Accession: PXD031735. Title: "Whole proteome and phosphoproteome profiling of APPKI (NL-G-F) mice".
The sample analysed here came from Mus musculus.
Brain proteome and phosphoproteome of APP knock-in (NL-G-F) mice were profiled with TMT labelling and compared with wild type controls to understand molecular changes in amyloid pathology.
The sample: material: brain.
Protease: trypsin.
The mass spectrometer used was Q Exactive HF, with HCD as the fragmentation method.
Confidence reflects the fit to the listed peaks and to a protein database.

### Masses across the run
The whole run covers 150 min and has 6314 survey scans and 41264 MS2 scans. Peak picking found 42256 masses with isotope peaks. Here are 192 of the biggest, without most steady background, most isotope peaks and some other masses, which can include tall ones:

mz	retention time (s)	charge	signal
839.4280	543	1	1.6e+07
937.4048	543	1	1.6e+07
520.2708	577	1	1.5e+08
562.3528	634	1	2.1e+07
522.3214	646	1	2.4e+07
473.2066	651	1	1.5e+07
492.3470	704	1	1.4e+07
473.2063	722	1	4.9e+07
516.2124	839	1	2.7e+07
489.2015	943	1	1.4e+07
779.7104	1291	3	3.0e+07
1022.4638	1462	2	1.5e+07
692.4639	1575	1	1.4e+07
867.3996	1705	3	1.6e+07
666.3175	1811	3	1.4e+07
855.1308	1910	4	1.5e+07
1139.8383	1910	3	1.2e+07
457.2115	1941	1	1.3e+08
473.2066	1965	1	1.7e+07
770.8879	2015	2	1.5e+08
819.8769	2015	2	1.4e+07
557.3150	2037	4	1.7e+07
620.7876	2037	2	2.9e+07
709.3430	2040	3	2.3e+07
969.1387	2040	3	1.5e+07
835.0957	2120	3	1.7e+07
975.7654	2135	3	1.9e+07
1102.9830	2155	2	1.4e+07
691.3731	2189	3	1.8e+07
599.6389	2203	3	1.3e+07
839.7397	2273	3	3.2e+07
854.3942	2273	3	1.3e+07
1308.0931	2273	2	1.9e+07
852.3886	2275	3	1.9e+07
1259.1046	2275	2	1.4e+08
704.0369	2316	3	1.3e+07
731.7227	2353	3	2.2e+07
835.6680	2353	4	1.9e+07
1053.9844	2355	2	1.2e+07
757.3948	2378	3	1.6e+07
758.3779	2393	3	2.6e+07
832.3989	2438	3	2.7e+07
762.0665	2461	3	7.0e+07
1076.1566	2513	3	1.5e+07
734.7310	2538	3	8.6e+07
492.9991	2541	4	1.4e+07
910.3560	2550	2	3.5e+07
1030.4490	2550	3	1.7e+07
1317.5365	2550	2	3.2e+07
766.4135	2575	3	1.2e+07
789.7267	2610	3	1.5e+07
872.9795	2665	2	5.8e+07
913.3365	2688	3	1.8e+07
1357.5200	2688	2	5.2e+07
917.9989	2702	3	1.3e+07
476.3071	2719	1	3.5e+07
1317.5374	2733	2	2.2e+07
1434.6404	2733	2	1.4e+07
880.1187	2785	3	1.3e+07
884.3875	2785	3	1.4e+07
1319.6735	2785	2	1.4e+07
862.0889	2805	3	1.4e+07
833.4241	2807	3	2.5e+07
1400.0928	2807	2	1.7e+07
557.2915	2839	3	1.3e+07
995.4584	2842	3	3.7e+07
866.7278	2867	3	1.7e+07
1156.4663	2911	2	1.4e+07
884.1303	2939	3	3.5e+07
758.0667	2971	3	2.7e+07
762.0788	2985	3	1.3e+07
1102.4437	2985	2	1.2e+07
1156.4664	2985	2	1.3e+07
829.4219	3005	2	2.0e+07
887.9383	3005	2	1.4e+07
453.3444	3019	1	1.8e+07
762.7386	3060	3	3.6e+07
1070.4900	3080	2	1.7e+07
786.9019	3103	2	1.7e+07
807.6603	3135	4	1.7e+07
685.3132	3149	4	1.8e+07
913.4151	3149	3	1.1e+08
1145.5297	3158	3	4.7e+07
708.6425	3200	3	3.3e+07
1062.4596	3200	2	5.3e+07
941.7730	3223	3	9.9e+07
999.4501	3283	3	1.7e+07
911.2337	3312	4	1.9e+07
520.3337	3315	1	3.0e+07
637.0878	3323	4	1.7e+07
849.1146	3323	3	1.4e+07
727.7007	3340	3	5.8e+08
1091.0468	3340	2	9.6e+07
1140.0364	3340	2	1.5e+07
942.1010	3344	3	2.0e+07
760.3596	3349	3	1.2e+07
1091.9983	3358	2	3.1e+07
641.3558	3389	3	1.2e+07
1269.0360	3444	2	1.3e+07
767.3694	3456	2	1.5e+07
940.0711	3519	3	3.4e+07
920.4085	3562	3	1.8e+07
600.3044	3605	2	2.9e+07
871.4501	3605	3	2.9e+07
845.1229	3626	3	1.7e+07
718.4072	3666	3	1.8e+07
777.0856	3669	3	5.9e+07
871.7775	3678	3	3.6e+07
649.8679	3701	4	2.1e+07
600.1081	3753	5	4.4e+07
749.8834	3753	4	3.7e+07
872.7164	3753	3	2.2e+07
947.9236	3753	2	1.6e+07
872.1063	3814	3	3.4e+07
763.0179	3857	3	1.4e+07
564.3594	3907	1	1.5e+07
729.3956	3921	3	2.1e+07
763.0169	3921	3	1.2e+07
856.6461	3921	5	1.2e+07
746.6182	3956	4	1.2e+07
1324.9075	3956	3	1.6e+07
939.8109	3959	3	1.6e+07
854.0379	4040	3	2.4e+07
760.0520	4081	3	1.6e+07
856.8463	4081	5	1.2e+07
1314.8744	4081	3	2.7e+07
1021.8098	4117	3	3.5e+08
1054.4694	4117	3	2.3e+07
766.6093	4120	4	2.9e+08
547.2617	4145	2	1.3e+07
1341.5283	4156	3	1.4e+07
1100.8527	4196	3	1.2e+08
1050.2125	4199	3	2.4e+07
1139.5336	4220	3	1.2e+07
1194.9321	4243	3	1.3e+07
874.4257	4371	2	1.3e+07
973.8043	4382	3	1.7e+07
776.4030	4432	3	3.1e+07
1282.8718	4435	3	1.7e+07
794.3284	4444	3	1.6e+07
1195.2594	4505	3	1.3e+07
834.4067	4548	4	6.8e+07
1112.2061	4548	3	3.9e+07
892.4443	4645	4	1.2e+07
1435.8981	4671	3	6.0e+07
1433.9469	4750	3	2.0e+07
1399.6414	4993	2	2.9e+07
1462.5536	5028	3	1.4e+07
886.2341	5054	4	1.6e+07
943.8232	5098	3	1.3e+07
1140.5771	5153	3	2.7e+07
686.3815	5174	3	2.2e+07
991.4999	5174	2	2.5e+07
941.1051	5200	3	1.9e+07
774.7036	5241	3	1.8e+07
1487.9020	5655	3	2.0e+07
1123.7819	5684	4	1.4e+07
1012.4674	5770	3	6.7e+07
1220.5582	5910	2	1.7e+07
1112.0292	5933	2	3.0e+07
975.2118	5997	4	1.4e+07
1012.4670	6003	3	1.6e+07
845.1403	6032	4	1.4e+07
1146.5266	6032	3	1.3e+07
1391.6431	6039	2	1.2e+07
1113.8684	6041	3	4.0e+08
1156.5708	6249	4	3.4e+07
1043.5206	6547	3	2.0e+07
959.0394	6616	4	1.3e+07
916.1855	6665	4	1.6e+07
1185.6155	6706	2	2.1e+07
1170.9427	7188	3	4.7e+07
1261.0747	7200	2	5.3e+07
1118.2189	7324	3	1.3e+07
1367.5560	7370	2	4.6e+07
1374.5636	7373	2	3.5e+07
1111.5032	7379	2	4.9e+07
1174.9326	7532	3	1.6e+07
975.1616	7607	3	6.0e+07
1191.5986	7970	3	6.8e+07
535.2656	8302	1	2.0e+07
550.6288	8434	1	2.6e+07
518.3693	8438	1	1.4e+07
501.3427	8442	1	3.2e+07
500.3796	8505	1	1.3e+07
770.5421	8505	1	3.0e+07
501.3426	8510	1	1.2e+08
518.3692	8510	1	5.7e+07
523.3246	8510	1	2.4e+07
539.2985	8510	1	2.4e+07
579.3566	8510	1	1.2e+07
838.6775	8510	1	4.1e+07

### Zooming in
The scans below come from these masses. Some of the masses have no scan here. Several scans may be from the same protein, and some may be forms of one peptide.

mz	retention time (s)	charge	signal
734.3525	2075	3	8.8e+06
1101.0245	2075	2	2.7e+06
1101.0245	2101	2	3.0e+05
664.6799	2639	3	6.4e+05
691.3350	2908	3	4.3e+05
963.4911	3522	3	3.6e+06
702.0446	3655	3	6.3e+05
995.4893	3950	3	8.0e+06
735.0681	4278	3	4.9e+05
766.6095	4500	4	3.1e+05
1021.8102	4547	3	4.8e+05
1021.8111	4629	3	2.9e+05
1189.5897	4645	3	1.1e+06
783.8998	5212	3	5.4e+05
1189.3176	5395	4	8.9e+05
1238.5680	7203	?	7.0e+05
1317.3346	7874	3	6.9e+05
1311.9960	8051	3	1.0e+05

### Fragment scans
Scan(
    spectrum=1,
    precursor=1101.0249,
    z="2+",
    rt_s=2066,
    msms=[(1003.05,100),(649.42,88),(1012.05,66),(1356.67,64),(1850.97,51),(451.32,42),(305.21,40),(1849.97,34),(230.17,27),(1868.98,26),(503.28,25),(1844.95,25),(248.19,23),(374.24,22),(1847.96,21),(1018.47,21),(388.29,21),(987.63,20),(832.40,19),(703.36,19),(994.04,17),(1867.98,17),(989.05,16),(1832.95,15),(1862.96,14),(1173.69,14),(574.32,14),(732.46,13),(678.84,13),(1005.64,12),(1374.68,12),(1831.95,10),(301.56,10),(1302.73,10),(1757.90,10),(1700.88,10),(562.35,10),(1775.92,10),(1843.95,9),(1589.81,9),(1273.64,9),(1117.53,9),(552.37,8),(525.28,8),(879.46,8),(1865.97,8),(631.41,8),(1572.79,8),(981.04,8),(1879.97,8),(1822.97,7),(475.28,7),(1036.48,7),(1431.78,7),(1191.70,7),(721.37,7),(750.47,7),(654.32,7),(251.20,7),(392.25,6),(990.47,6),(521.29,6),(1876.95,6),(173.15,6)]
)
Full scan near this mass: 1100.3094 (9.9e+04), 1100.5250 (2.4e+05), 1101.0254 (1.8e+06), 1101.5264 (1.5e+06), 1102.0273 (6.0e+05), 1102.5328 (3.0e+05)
What each peak is: 649.42 = y3; 451.32 = y1; 305.21 = cleaved tag; 503.28 = b2-H3PO4; 1018.47 = b7-H3PO4; 987.63 = y6-H3PO4; 832.40 = b5-H3PO4; 703.36 = b4-H3PO4; 1173.69 = y8-H3PO4; 574.32 = b3-H3PO4; 732.46 = y4-H3PO4; 1302.73 = y9-H3PO4; 1273.64 = b9-H3PO4; 1117.53 = b8-H3PO4; 552.37 = y2; 631.41 = y3-H2O; 1431.78 = y10-H3PO4
Sequences that fit:
  (tmtpro)-S(ph)EAEEGEVRT(ph)PTK(tmtpro) [very strong]
Source protein: Erythrocyte membrane protein band 4.1 like 1 (Epb41l1, E9PV14)

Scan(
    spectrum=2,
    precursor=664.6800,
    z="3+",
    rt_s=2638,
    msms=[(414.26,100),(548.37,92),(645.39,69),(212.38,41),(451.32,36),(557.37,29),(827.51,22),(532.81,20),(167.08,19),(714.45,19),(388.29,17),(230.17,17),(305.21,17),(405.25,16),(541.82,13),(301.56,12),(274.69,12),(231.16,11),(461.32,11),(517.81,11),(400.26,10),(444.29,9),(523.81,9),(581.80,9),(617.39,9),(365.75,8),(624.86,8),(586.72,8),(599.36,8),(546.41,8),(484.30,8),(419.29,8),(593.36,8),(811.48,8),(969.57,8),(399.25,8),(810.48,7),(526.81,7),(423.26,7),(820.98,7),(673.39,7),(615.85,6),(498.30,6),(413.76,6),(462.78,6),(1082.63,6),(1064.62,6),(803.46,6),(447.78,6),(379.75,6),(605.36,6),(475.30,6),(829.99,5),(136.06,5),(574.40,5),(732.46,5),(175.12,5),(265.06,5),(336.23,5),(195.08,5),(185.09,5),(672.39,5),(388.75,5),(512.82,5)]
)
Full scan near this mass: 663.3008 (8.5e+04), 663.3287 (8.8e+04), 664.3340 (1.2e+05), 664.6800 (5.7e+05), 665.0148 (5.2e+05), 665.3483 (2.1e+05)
What each peak is: 414.26 = b5-H3PO4^2; 548.37 = y2; 451.32 = y1; 557.37 = b2-NH3; 827.51 = b5-H3PO4; 167.08 = internal-PS-H2O; 714.45 = y4-H3PO4; 305.21 = cleaved tag; 541.82 = b8-H3PO4^2; 274.69 = y2^2; 231.16 = b1^2; 461.32 = b1; 581.80 = b8-H2O^2; 617.39 = y3-H3PO4; 546.41 = a2; 969.57 = y7-H3PO4; 498.30 = b7-H3PO4^2; 462.78 = b6-H3PO4^2; 1082.63 = b8-H3PO4; 379.75 = b4^2; 574.40 = b2; 265.06 = internal-S(ph)P; 336.23 = b3^2; 185.09 = internal-PS
Sequences that fit:
  (tmtpro)-RLPSS(ph)PASPS(ph)PK(tmtpro) [strong]
  (tmtpro)-RLPSS(ph)PAS(ph)PSPK(tmtpro) [very weak]
Same sequence; the site is what is uncertain.
Source protein: Erythrocyte membrane protein band 4.1 like 1 (Epb41l1, E9PV14)

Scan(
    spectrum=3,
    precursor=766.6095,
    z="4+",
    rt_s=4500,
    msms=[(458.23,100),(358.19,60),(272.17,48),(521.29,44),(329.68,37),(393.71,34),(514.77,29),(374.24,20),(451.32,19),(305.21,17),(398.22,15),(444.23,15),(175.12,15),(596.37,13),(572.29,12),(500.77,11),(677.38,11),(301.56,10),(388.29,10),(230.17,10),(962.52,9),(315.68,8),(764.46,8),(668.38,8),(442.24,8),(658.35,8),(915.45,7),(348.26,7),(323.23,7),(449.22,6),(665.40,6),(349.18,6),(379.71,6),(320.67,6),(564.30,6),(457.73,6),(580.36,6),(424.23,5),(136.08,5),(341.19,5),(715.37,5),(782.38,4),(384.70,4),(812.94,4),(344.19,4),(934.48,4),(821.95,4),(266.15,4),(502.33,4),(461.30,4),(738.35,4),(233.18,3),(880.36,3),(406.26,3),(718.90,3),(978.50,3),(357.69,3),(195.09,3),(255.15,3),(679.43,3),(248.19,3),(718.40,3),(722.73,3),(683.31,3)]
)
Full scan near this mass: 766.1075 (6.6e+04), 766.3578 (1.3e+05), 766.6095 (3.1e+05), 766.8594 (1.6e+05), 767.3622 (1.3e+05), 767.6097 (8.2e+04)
What each peak is: 458.23 = b6^2; 358.19 = b4^2; 272.17 = y2; 521.29 = b2; 329.68 = b3^2; 393.71 = b5^2; 514.77 = b7^2; 305.21 = cleaved tag; 175.12 = y1; 596.37 = internal-YK(tmtpro); 442.24 = y4-H3PO4; 658.35 = b3; 915.45 = b6; 449.22 = b6-H2O^2; 349.18 = b4-H2O^2; 320.67 = b3-H2O^2; 564.30 = b8^2; 136.08 = Imm-Y; 341.19 = y3-H3PO4; 715.37 = b4; 384.70 = b5-H2O^2; 880.36 = y8-H3PO4; 406.26 = b1; 195.09 = internal-HG; 255.15 = y2-NH3
Sequences that fit:
  (tmtpro)-TDHGAEIVYK(tmtpro)S(ph)PVVS(ph)GDTS(ph)PR [moderate]
  (tmtpro)-TDHGAEIVY(ph)K(tmtpro)SPVVS(ph)GDTS(ph)PR [very weak]
Same sequence; the site is what is uncertain.
Source protein: Microtubule-associated protein tau (Mapt, P10637), if the peptide is right

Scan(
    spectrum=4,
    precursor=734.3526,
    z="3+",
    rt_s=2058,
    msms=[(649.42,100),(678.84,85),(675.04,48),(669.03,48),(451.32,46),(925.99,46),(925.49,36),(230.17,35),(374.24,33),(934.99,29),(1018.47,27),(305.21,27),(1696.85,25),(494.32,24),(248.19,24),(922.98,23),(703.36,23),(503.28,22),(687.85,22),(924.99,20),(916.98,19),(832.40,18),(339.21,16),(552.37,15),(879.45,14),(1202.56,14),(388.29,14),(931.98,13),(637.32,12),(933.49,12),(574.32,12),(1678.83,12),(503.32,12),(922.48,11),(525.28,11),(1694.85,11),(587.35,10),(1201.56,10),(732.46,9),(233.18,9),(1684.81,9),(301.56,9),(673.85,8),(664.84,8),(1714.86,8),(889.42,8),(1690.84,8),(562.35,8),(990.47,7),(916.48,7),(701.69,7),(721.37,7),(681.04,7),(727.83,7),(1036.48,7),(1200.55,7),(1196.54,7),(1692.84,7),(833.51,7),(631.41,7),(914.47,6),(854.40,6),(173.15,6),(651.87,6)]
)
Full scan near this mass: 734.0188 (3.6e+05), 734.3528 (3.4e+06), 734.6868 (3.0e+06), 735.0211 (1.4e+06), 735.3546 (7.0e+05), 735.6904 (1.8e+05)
Same neutral mass as scan 1, at another charge and at about the same time. The peaks in common include scan 1's y1, y2 and y3.
What each peak is: 649.42 = y3; 451.32 = y1; 1018.47 = b7-H3PO4; 305.21 = cleaved tag; 494.32 = y6-H3PO4^2; 703.36 = b4-H3PO4; 503.28 = b2-H3PO4; 832.40 = b5-H3PO4; 552.37 = y2; 637.32 = b9-H3PO4^2; 574.32 = b3-H3PO4; 587.35 = y8-H3PO4^2; 732.46 = y4-H3PO4; 889.42 = b6-H3PO4; 701.69 = p-H3PO4^3; 727.83 = b10-H3PO4^2; 631.41 = y3-H2O; 651.87 = y9-H3PO4^2
Sequences that fit:
  (tmtpro)-S(ph)EAEEGEVRT(ph)PTK(tmtpro) [very strong]
Source protein: Erythrocyte membrane protein band 4.1 like 1 (Epb41l1, E9PV14)

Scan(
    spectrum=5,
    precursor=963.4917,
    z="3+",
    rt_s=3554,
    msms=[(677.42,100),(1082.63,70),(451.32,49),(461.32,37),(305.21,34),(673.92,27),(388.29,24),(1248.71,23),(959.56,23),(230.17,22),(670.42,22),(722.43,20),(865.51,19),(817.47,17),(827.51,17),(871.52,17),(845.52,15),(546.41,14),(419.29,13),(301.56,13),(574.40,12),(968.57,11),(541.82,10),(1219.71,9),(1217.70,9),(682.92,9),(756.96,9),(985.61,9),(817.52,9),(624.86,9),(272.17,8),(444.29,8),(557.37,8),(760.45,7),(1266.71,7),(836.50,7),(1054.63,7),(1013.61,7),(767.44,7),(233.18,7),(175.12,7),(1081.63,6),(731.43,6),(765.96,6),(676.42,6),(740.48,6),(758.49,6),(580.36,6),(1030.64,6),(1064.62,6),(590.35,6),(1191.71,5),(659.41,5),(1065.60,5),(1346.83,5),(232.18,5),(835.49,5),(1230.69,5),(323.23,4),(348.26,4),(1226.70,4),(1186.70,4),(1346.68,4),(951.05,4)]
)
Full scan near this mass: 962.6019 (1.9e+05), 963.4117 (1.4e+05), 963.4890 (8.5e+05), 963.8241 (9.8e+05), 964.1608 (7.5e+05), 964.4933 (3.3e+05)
What each peak is: none
Sequences that fit: no peptide assigned

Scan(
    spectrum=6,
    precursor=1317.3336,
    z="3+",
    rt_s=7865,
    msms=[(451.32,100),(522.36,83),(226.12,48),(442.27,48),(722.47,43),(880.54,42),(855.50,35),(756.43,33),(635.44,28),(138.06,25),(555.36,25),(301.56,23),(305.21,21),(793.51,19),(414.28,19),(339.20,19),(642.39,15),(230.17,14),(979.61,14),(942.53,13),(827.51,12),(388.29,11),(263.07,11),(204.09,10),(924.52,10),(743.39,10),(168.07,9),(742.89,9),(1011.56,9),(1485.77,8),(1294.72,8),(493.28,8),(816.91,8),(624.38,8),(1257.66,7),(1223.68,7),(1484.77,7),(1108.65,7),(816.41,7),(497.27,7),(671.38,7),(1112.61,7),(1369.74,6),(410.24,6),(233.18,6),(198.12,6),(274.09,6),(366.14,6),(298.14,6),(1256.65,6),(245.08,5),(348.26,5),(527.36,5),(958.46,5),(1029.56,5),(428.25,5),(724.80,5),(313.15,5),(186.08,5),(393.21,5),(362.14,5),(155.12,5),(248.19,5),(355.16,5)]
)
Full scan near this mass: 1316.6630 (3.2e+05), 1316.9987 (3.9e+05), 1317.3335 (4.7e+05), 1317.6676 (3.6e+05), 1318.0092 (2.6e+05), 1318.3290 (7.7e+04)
What each peak is: 451.32 = y1; 522.36 = y2; 226.12 = internal-PQ; 442.27 = b1; 722.47 = y4; 880.54 = y6; 855.50 = b5; 756.43 = b4; 635.44 = y3; 555.36 = b2; 305.21 = cleaved tag; 793.51 = y5; 414.28 = a1; 339.20 = internal-PQL; 642.39 = b3; 979.61 = y7; 942.53 = b6; 827.51 = a5; 263.07 = internal-DM(ox); 924.52 = b6-H2O; 743.39 = b12-H3PO4^2 isotope; 742.89 = b12-H3PO4^2; 1011.56 = b7-H2O; 1485.77 = b12-H3PO4 isotope; 1294.72 = y10; 816.91 = b13-H3PO4^2 isotope; 624.38 = b3-H2O; 1257.66 = b10-H3PO4 isotope; 1223.68 = y9; 1484.77 = b12-H3PO4; 1108.65 = y8; 816.41 = b13-H3PO4^2; 1112.61 = b8-H2O; 1369.74 = b11-H3PO4; 410.24 = internal-PQLA; 198.12 = internal-PQ-CO; 1256.65 = b10-H3PO4; 245.08 = internal-DE; 527.36 = a2; 1029.56 = b7; 428.25 = b5^2; 313.15 = internal-SPQ; 362.14 = internal-DM(ox)V
Sequences that fit:
  (tmtpro)-HLSNVSSTGS(ph)IDM(ox)VDSPQLATLADEVSASLAK(tmtpro) picked at isotope +2 [weak]
  (tmtpro)-HLSNVSST(ph)GSIDM(ox)VDSPQLATLADEVSASLAK(tmtpro) picked at isotope +2 [very weak]
Same sequence; the site is what is uncertain.
Source protein: Microtubule-associated protein tau (Mapt, P10637)

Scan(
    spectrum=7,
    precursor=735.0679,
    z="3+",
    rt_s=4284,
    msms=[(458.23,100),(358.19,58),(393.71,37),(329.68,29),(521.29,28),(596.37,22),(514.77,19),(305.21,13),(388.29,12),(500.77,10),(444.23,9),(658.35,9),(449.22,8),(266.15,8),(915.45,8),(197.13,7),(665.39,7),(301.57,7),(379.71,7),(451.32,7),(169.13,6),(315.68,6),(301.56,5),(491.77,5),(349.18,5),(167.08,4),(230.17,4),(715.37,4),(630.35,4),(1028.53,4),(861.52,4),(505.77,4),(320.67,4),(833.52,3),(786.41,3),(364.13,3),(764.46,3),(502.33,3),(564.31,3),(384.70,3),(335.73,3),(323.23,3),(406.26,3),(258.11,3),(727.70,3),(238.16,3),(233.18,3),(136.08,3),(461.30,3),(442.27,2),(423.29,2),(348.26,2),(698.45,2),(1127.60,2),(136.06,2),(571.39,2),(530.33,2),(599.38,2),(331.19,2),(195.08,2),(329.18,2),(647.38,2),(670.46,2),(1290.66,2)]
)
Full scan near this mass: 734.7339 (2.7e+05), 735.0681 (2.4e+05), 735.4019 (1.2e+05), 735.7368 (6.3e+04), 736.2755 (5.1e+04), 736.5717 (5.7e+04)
What each peak is: 458.23 = b6^2; 358.19 = b4^2; 393.71 = b5^2; 329.68 = b3^2; 521.29 = b2; 596.37 = internal-YK(tmtpro); 514.77 = b7^2; 305.21 = cleaved tag; 658.35 = b3; 449.22 = b6-H2O^2; 915.45 = b6; 197.13 = internal-PV; 169.13 = internal-PV-CO; 349.18 = b4-H2O^2; 715.37 = b4; 630.35 = a3; 1028.53 = b7; 505.77 = b7-H2O^2; 320.67 = b3-H2O^2; 786.41 = b5; 364.13 = internal-S(ph)PV; 564.31 = b8^2; 384.70 = b5-H2O^2; 406.26 = b1; 258.11 = internal-GAE; 136.08 = Imm-Y; 1127.60 = b8; 1290.66 = b9
Sequences that fit:
  (tmtpro)-TDHGAEIVYK(tmtpro)S(ph)PVV [strong]
  (tmtpro)-TDHGAEIVY(ph)K(tmtpro)SPVV [very weak]
Same sequence; the site is what is uncertain.
Source protein: Microtubule-associated protein tau (Mapt, P10637)

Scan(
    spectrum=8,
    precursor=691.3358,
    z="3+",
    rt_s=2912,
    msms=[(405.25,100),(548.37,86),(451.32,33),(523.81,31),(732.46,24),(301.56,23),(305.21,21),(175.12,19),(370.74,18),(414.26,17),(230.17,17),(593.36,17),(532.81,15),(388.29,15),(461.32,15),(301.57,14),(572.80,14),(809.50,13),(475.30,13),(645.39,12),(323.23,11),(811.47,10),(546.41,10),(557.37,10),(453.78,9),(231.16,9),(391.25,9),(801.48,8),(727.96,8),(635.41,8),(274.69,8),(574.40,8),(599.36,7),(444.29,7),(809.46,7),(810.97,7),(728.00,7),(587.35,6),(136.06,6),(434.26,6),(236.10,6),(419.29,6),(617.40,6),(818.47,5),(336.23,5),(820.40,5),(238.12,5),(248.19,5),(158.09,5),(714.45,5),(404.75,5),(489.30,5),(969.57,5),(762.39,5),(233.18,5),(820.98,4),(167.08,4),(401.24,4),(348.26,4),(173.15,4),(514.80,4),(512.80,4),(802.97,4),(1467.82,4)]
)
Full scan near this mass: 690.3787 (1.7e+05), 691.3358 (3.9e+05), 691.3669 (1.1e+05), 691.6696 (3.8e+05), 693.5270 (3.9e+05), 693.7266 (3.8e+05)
Against scan 2, the neutral mass is about 79.97 Da heavier. Recurring here: scan 2's b1, b1^2, b2, b3^2, y1, y2 and y2^2.
What each peak is: 548.37 = y2; 451.32 = y1; 732.46 = y4; 305.21 = cleaved tag; 370.74 = b4-H3PO4^2; 461.32 = b1; 546.41 = a2; 557.37 = b2-NH3; 231.16 = b1^2; 801.48 = y5-H3PO4; 635.41 = y3; 274.69 = y2^2; 574.40 = b2; 617.40 = y3-H2O; 336.23 = b3^2; 714.45 = y4-H2O; 969.57 = y7-H3PO4; 401.24 = y5-H3PO4^2
Sequences that fit:
  (tmtpro)-RLPS(ph)S(ph)PAS(ph)PSPK(tmtpro) [very strong]
Source protein: Erythrocyte membrane protein band 4.1 like 1 (Epb41l1, E9PV14)

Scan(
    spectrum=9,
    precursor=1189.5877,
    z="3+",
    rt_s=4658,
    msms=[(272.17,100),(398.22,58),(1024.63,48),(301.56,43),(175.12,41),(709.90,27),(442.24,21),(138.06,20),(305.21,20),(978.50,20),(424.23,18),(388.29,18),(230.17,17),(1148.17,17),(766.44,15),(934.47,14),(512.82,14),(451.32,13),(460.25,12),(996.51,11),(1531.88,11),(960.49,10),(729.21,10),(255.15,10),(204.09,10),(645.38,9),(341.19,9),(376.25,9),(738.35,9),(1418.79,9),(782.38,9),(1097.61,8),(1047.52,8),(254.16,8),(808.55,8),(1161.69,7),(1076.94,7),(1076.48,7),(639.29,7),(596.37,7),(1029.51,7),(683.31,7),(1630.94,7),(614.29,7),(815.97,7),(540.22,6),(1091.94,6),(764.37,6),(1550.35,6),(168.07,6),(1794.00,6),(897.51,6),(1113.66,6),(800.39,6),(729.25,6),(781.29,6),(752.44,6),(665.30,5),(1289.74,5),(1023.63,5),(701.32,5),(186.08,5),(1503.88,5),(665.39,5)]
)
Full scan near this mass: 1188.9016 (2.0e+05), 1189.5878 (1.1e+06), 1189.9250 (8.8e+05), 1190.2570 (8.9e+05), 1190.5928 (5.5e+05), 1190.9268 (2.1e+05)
What each peak is: 272.17 = y2; 1024.63 = b4; 175.12 = y1; 709.90 = b8^2; 442.24 = y4-H3PO4; 305.21 = cleaved tag; 1148.17 = b13-H3PO4^2; 766.44 = b9^2; 512.82 = b4^2; 1531.88 = b9; 255.15 = y2-NH3; 645.38 = b7^2; 341.19 = y3-H3PO4; 376.25 = b1; 1418.79 = b8; 254.16 = y2-H2O; 808.55 = b2; 1161.69 = b5; 1076.48 = y10-H3PO4; 596.37 = internal-YK(tmtpro); 1630.94 = b10; 614.29 = y6-H3PO4; 815.97 = b10^2; 540.22 = y4; 1794.00 = b11; 897.51 = b11^2; 1113.66 = b12^2; 781.29 = y7-H3PO4; 1289.74 = b7; 1503.88 = a9
Sequences that fit:
  (tmtpro)-AK(tmtpro)TDHGAEIVYK(tmtpro)S(ph)PVVS(ph)GDTS(ph)PR [strong]
  (tmtpro)-AK(tmtpro)TDHGAEIVY(ph)K(tmtpro)S(ph)PVVSGDTS(ph)PR [very weak]
Same sequence; the site is what is uncertain.
Source protein: Microtubule-associated protein tau (Mapt, P10637)

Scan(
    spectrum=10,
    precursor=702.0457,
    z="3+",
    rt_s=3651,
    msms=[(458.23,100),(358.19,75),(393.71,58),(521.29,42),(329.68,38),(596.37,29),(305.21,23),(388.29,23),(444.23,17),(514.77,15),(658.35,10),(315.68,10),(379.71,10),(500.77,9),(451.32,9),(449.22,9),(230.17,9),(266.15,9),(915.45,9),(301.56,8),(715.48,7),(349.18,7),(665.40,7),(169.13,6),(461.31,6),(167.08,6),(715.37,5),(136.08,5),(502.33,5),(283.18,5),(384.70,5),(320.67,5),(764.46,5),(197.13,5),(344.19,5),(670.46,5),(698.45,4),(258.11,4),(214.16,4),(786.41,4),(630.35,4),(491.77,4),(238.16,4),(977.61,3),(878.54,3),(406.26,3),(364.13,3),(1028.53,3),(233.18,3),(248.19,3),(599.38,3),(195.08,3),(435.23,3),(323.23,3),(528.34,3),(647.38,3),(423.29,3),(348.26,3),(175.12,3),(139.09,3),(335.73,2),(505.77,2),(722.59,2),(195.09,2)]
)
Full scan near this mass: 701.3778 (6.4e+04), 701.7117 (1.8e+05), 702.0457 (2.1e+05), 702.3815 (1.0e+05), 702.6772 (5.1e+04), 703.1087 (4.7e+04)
Against scan 7, this peptide measures about 99.07 Da lighter. The peaks in common include that scan's b4, b4^2, b5, b5^2, b6, b6^2, b7 and b7^2.
What each peak is: 458.23 = b6^2; 358.19 = b4^2; 393.71 = b5^2; 521.29 = b2; 329.68 = b3^2; 596.37 = internal-YK(tmtpro); 305.21 = cleaved tag; 514.77 = b7^2; 658.35 = b3; 449.22 = b6-H2O^2; 915.45 = b6; 349.18 = b4-H2O^2; 715.37 = b4; 136.08 = Imm-Y; 384.70 = b5-H2O^2; 320.67 = b3-H2O^2; 197.13 = y2-H2O; 258.11 = internal-GAE; 786.41 = b5; 630.35 = a3; 406.26 = b1; 364.13 = y3-H2O; 1028.53 = b7; 505.77 = b7-H2O^2; 195.09 = internal-HG
Sequences that fit:
  (tmtpro)-TDHGAEIVYK(tmtpro)S(ph)PV [moderate]
Source protein: Microtubule-associated protein tau (Mapt, P10637), if the peptide is right

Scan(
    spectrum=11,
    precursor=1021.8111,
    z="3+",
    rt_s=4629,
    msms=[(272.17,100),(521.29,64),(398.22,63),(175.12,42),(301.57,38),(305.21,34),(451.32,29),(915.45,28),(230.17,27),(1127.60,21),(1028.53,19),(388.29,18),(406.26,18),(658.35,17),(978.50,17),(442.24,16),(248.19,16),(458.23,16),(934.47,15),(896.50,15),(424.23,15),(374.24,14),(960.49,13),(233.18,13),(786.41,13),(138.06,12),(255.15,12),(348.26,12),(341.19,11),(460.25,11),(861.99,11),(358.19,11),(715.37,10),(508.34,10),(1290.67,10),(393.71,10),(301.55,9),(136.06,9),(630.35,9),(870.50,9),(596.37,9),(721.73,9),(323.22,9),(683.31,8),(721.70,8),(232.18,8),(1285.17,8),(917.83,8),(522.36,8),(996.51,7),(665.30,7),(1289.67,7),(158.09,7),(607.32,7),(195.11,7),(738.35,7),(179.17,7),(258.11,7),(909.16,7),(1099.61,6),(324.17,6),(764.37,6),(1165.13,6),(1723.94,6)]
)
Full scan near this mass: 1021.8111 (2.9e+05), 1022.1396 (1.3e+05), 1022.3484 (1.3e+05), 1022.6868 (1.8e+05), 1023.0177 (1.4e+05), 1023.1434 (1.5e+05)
Compared with scan 9, this peptide measures about 503.33 Da lighter. Shared peaks include that scan's y1 and y2. Moved by the same mass, divided by the ion's charge: scan 9's b4 to 521.29 (b2 here), b5 to 658.35 (b3 here), b7 to 786.41 (b5 here), b7^2 to 393.71 (b5^2 here), b8 to 915.45 (b6 here).
What each peak is: 272.17 = y2; 521.29 = b2; 175.12 = y1; 305.21 = cleaved tag; 915.45 = b6; 1127.60 = b8; 1028.53 = b7; 406.26 = b1; 658.35 = b3; 442.24 = y4-H3PO4; 458.23 = b6^2; 896.50 = b11-H3PO4^2; 786.41 = b5; 255.15 = y2-NH3; 341.19 = y3-H3PO4; 861.99 = b10^2; 358.19 = b4^2; 715.37 = b4; 1290.67 = b9; 393.71 = b5^2; 630.35 = a3; 596.37 = internal-YK(tmtpro); 158.09 = y1-NH3; 258.11 = internal-GAE; 1099.61 = a8
Sequences that fit:
  (tmtpro)-TDHGAEIVYK(tmtpro)S(ph)PVVS(ph)GDTS(ph)PR [strong]
Source protein: Microtubule-associated protein tau (Mapt, P10637)

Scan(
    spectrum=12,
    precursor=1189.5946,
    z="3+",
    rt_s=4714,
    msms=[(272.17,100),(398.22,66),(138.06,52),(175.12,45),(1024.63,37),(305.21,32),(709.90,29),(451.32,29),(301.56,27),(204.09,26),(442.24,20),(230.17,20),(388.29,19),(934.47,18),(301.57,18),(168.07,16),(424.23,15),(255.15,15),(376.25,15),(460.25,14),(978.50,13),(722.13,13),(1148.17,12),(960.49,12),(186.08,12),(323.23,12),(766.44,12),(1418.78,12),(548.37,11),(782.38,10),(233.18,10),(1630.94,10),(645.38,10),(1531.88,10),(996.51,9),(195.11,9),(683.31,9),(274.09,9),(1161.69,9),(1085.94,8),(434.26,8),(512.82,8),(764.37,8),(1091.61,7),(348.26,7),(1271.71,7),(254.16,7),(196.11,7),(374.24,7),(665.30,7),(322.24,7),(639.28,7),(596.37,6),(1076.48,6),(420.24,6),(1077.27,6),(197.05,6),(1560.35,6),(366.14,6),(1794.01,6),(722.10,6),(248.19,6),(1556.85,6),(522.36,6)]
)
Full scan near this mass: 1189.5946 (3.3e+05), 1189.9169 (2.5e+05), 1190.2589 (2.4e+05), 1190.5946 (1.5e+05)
The same precursor as scan 9. Recurring here: that scan's b8, b8^2, b9, b9^2, b10, b11, y1 and y2.
What each peak is: 272.17 = y2; 175.12 = y1; 1024.63 = b4; 305.21 = cleaved tag; 709.90 = b8^2; 442.24 = y4-H3PO4; 255.15 = y2-NH3; 376.25 = b1; 1148.17 = b13-H3PO4^2; 766.44 = b9^2; 1418.78 = b8; 1630.94 = b10; 645.38 = b7^2; 1531.88 = b9; 1161.69 = b5; 512.82 = b4^2; 348.26 = a1; 254.16 = y2-H2O; 1076.48 = y10-H3PO4; 366.14 = internal-VVS(ph); 1794.01 = b11
Sequences that fit:
  (tmtpro)-AK(tmtpro)TDHGAEIVYK(tmtpro)S(ph)PVVS(ph)GDTS(ph)PR [strong]
Source protein: Microtubule-associated protein tau (Mapt, P10637)

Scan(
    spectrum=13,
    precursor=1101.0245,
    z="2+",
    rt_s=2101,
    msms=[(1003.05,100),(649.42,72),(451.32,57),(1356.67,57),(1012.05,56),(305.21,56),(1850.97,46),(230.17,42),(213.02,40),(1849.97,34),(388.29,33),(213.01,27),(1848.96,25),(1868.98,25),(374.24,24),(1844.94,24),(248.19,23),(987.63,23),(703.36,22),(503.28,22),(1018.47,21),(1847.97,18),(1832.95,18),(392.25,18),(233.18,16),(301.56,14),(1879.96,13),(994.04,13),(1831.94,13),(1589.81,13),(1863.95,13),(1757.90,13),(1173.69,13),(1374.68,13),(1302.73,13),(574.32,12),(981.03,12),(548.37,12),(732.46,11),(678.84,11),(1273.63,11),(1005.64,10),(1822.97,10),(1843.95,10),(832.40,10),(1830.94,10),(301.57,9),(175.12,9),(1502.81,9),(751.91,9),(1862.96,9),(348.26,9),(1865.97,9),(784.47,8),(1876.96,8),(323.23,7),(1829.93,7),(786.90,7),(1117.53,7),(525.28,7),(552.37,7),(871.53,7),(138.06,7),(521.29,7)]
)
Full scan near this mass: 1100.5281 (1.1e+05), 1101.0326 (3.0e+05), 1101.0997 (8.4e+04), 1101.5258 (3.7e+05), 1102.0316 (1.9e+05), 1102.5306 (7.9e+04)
The same precursor as scan 1. The peaks in common include scan 1's y1, y2 and y3.
What each peak is: 649.42 = y3; 451.32 = y1; 305.21 = cleaved tag; 987.63 = y6-H3PO4; 703.36 = b4-H3PO4; 503.28 = b2-H3PO4; 1018.47 = b7-H3PO4; 1173.69 = y8-H3PO4; 1302.73 = y9-H3PO4; 574.32 = b3-H3PO4; 732.46 = y4-H3PO4; 1273.63 = b9-H3PO4; 832.40 = b5-H3PO4; 1502.81 = y11-H3PO4; 751.91 = y11-H3PO4^2; 1117.53 = b8-H3PO4; 552.37 = y2
Sequences that fit:
  (tmtpro)-S(ph)EAEEGEVRT(ph)PTK(tmtpro) [very strong]
Source protein: Erythrocyte membrane protein band 4.1 like 1 (Epb41l1, E9PV14)

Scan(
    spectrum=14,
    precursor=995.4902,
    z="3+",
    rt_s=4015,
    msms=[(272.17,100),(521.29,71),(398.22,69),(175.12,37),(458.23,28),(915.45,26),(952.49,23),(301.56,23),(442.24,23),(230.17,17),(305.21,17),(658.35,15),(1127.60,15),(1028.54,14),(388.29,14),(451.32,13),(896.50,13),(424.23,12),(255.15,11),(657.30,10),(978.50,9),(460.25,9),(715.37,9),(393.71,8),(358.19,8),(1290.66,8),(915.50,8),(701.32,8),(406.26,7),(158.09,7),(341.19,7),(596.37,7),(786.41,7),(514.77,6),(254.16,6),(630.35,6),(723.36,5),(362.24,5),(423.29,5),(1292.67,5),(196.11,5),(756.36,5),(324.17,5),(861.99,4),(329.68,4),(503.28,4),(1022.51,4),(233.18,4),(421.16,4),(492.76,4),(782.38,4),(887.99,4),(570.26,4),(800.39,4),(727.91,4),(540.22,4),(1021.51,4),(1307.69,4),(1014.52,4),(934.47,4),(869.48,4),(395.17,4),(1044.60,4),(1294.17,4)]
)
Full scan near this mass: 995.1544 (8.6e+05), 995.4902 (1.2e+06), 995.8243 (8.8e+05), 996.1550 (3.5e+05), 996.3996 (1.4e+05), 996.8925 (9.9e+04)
What each peak is: 272.17 = y2; 521.29 = b2; 175.12 = y1; 458.23 = b6^2; 915.45 = b6; 442.24 = y4-H3PO4; 305.21 = cleaved tag; 658.35 = b3; 1127.60 = b8; 1028.54 = b7; 896.50 = b11-H3PO4^2; 255.15 = y2-NH3; 715.37 = b4; 393.71 = b5^2; 358.19 = b4^2; 1290.66 = b9; 701.32 = y7-H3PO4; 406.26 = b1; 158.09 = y1-NH3; 341.19 = y3-H3PO4; 596.37 = internal-YK(tmtpro); 786.41 = b5; 514.77 = b7^2; 254.16 = y2-H2O; 630.35 = a3; 861.99 = b10^2; 329.68 = b3^2; 503.28 = b2-H2O; 421.16 = y3-H2O; 800.39 = y8-H3PO4; 540.22 = y4; 395.17 = internal-HGAE
Sequences that fit:
  (tmtpro)-TDHGAEIVYK(tmtpro)S(ph)PVVSGDTS(ph)PR picked at isotope +1 [very strong]
Source protein: Microtubule-associated protein tau (Mapt, P10637)

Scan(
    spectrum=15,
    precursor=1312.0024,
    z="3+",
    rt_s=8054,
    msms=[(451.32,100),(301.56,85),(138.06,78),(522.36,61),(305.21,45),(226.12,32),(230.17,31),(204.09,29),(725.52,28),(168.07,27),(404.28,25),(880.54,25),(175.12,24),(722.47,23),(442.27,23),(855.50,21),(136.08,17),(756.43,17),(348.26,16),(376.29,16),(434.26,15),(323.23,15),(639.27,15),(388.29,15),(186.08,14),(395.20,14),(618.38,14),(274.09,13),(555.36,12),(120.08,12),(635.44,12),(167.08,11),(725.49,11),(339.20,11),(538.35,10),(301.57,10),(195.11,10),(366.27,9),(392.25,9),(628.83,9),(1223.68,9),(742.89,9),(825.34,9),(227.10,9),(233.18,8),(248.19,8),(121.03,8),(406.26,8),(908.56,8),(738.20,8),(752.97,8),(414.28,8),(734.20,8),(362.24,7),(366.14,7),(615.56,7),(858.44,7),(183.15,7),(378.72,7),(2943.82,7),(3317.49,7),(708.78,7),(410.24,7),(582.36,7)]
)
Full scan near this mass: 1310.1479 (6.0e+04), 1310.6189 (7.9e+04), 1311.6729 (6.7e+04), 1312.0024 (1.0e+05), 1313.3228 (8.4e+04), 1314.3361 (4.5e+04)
What each peak is: 451.32 = y1; 522.36 = y2; 305.21 = cleaved tag; 880.54 = y6; 722.47 = y4; 442.27 = b1; 855.50 = b5; 756.43 = b4; 555.36 = b2; 635.44 = y3; 339.20 = internal-PQL; 628.83 = b10-H3PO4^2; 1223.68 = y9; 742.89 = b12-H3PO4^2; 414.28 = a1; 378.72 = b4^2; 410.24 = internal-PQLA
Sequences that fit:
  (tmtpro)-HLSNVSS(ph)TGSIDMVDSPQLATLADEVSASLAK(tmtpro) picked at isotope +2 [very weak]
  (tmtpro)-HLSNVSSTGS(ph)IDMVDSPQLATLADEVSASLAK(tmtpro) picked at isotope +2 [very weak]
  (tmtpro)-HLSNVS(ph)STGSIDMVDSPQLATLADEVSASLAK(tmtpro) picked at isotope +2 [very weak]
  (tmtpro)-HLSNVSST(ph)GSIDMVDSPQLATLADEVSASLAK(tmtpro) picked at isotope +2 [very weak]
Same sequence; the site is what is uncertain.
Source protein: Microtubule-associated protein tau (Mapt, P10637)

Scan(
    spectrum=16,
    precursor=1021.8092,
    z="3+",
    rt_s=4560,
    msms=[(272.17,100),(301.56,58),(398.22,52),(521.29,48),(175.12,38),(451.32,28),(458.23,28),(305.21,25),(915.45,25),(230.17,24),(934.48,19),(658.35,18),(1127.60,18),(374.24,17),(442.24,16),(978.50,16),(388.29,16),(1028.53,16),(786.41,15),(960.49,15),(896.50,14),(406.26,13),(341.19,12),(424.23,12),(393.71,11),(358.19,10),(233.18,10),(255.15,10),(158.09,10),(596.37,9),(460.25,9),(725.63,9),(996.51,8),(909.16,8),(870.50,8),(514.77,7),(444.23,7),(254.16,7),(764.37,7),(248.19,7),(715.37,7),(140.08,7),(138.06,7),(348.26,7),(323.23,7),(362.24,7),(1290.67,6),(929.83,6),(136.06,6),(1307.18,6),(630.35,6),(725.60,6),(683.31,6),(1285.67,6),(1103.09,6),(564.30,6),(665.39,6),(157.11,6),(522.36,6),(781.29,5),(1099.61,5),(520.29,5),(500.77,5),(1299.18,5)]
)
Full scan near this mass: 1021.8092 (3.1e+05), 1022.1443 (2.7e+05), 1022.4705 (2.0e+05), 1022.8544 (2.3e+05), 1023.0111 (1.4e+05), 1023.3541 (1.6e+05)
Same precursor as scan 11. Shared peaks include that scan's b5^2, b6, b6^2, b7, b8, b9, y1 and y2.
What each peak is: 272.17 = y2; 521.29 = b2; 175.12 = y1; 458.23 = b6^2; 305.21 = cleaved tag; 915.45 = b6; 658.35 = b3; 1127.60 = b8; 442.24 = y4-H3PO4; 1028.53 = b7; 786.41 = b5; 896.50 = b11-H3PO4^2; 406.26 = b1; 341.19 = y3-H3PO4; 393.71 = b5^2; 358.19 = b4^2; 255.15 = y2-NH3; 158.09 = y1-NH3; 596.37 = internal-YK(tmtpro); 514.77 = b7^2; 254.16 = y2-H2O; 715.37 = b4; 1290.67 = b9; 630.35 = a3; 564.30 = b8^2; 157.11 = y1-H2O; 781.29 = y7-H3PO4; 1099.61 = a8
Sequences that fit:
  (tmtpro)-TDHGAEIVYK(tmtpro)S(ph)PVVS(ph)GDTS(ph)PR [strong]
Source protein: Microtubule-associated protein tau (Mapt, P10637)

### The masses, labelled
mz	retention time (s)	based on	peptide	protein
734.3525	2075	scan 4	(tmtpro)-S(ph)EAEEGEVRT(ph)PTK(tmtpro)	Epb41l1
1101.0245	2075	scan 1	(tmtpro)-S(ph)EAEEGEVRT(ph)PTK(tmtpro)	Epb41l1
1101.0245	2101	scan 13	(tmtpro)-S(ph)EAEEGEVRT(ph)PTK(tmtpro)	Epb41l1
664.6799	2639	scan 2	(tmtpro)-RLPSS(ph)PASPS(ph)PK(tmtpro) (site uncertain)	Epb41l1
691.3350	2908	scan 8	(tmtpro)-RLPS(ph)S(ph)PAS(ph)PSPK(tmtpro)	Epb41l1
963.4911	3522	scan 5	no label	-
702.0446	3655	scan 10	(tmtpro)-TDHGAEIVYK(tmtpro)S(ph)PV (uncertain)	Mapt, if the peptide is right
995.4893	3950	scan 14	(tmtpro)-TDHGAEIVYK(tmtpro)S(ph)PVVSGDTS(ph)PR picked at isotope +1	Mapt
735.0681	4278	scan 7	(tmtpro)-TDHGAEIVYK(tmtpro)S(ph)PVV (site uncertain)	Mapt
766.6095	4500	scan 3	(tmtpro)-TDHGAEIVYK(tmtpro)S(ph)PVVS(ph)GDTS(ph)PR (uncertain)	Mapt, if the peptide is right
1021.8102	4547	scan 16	(tmtpro)-TDHGAEIVYK(tmtpro)S(ph)PVVS(ph)GDTS(ph)PR	Mapt
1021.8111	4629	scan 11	(tmtpro)-TDHGAEIVYK(tmtpro)S(ph)PVVS(ph)GDTS(ph)PR	Mapt
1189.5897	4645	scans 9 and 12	(tmtpro)-AK(tmtpro)TDHGAEIVYK(tmtpro)S(ph)PVVS(ph)GDTS(ph)PR (site uncertain)	Mapt
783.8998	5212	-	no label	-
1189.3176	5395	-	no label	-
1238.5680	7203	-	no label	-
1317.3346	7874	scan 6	(tmtpro)-HLSNVSSTGS(ph)IDM(ox)VDSPQLATLADEVSASLAK(tmtpro) picked at isotope +2 (site uncertain)	Mapt
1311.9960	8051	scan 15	(tmtpro)-HLSNVSS(ph)TGSIDMVDSPQLATLADEVSASLAK(tmtpro) picked at isotope +2 (site uncertain)	Mapt

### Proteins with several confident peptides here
- Scans 1, 2, 4, 8 and 13: 2 peptides of Erythrocyte membrane protein band 4.1 like 1 (Epb41l1, E9PV14). These scans cover residues 465-477 and 536-547 of its 1556 residues.
- Scans 6, 7, 9, 11, 12, 14, 15 and 16: 4 peptides of Microtubule-associated protein tau (Mapt, P10637). These scans cover residues 676-730 of its 733 residues. Scans 3 and 10 may belong here too.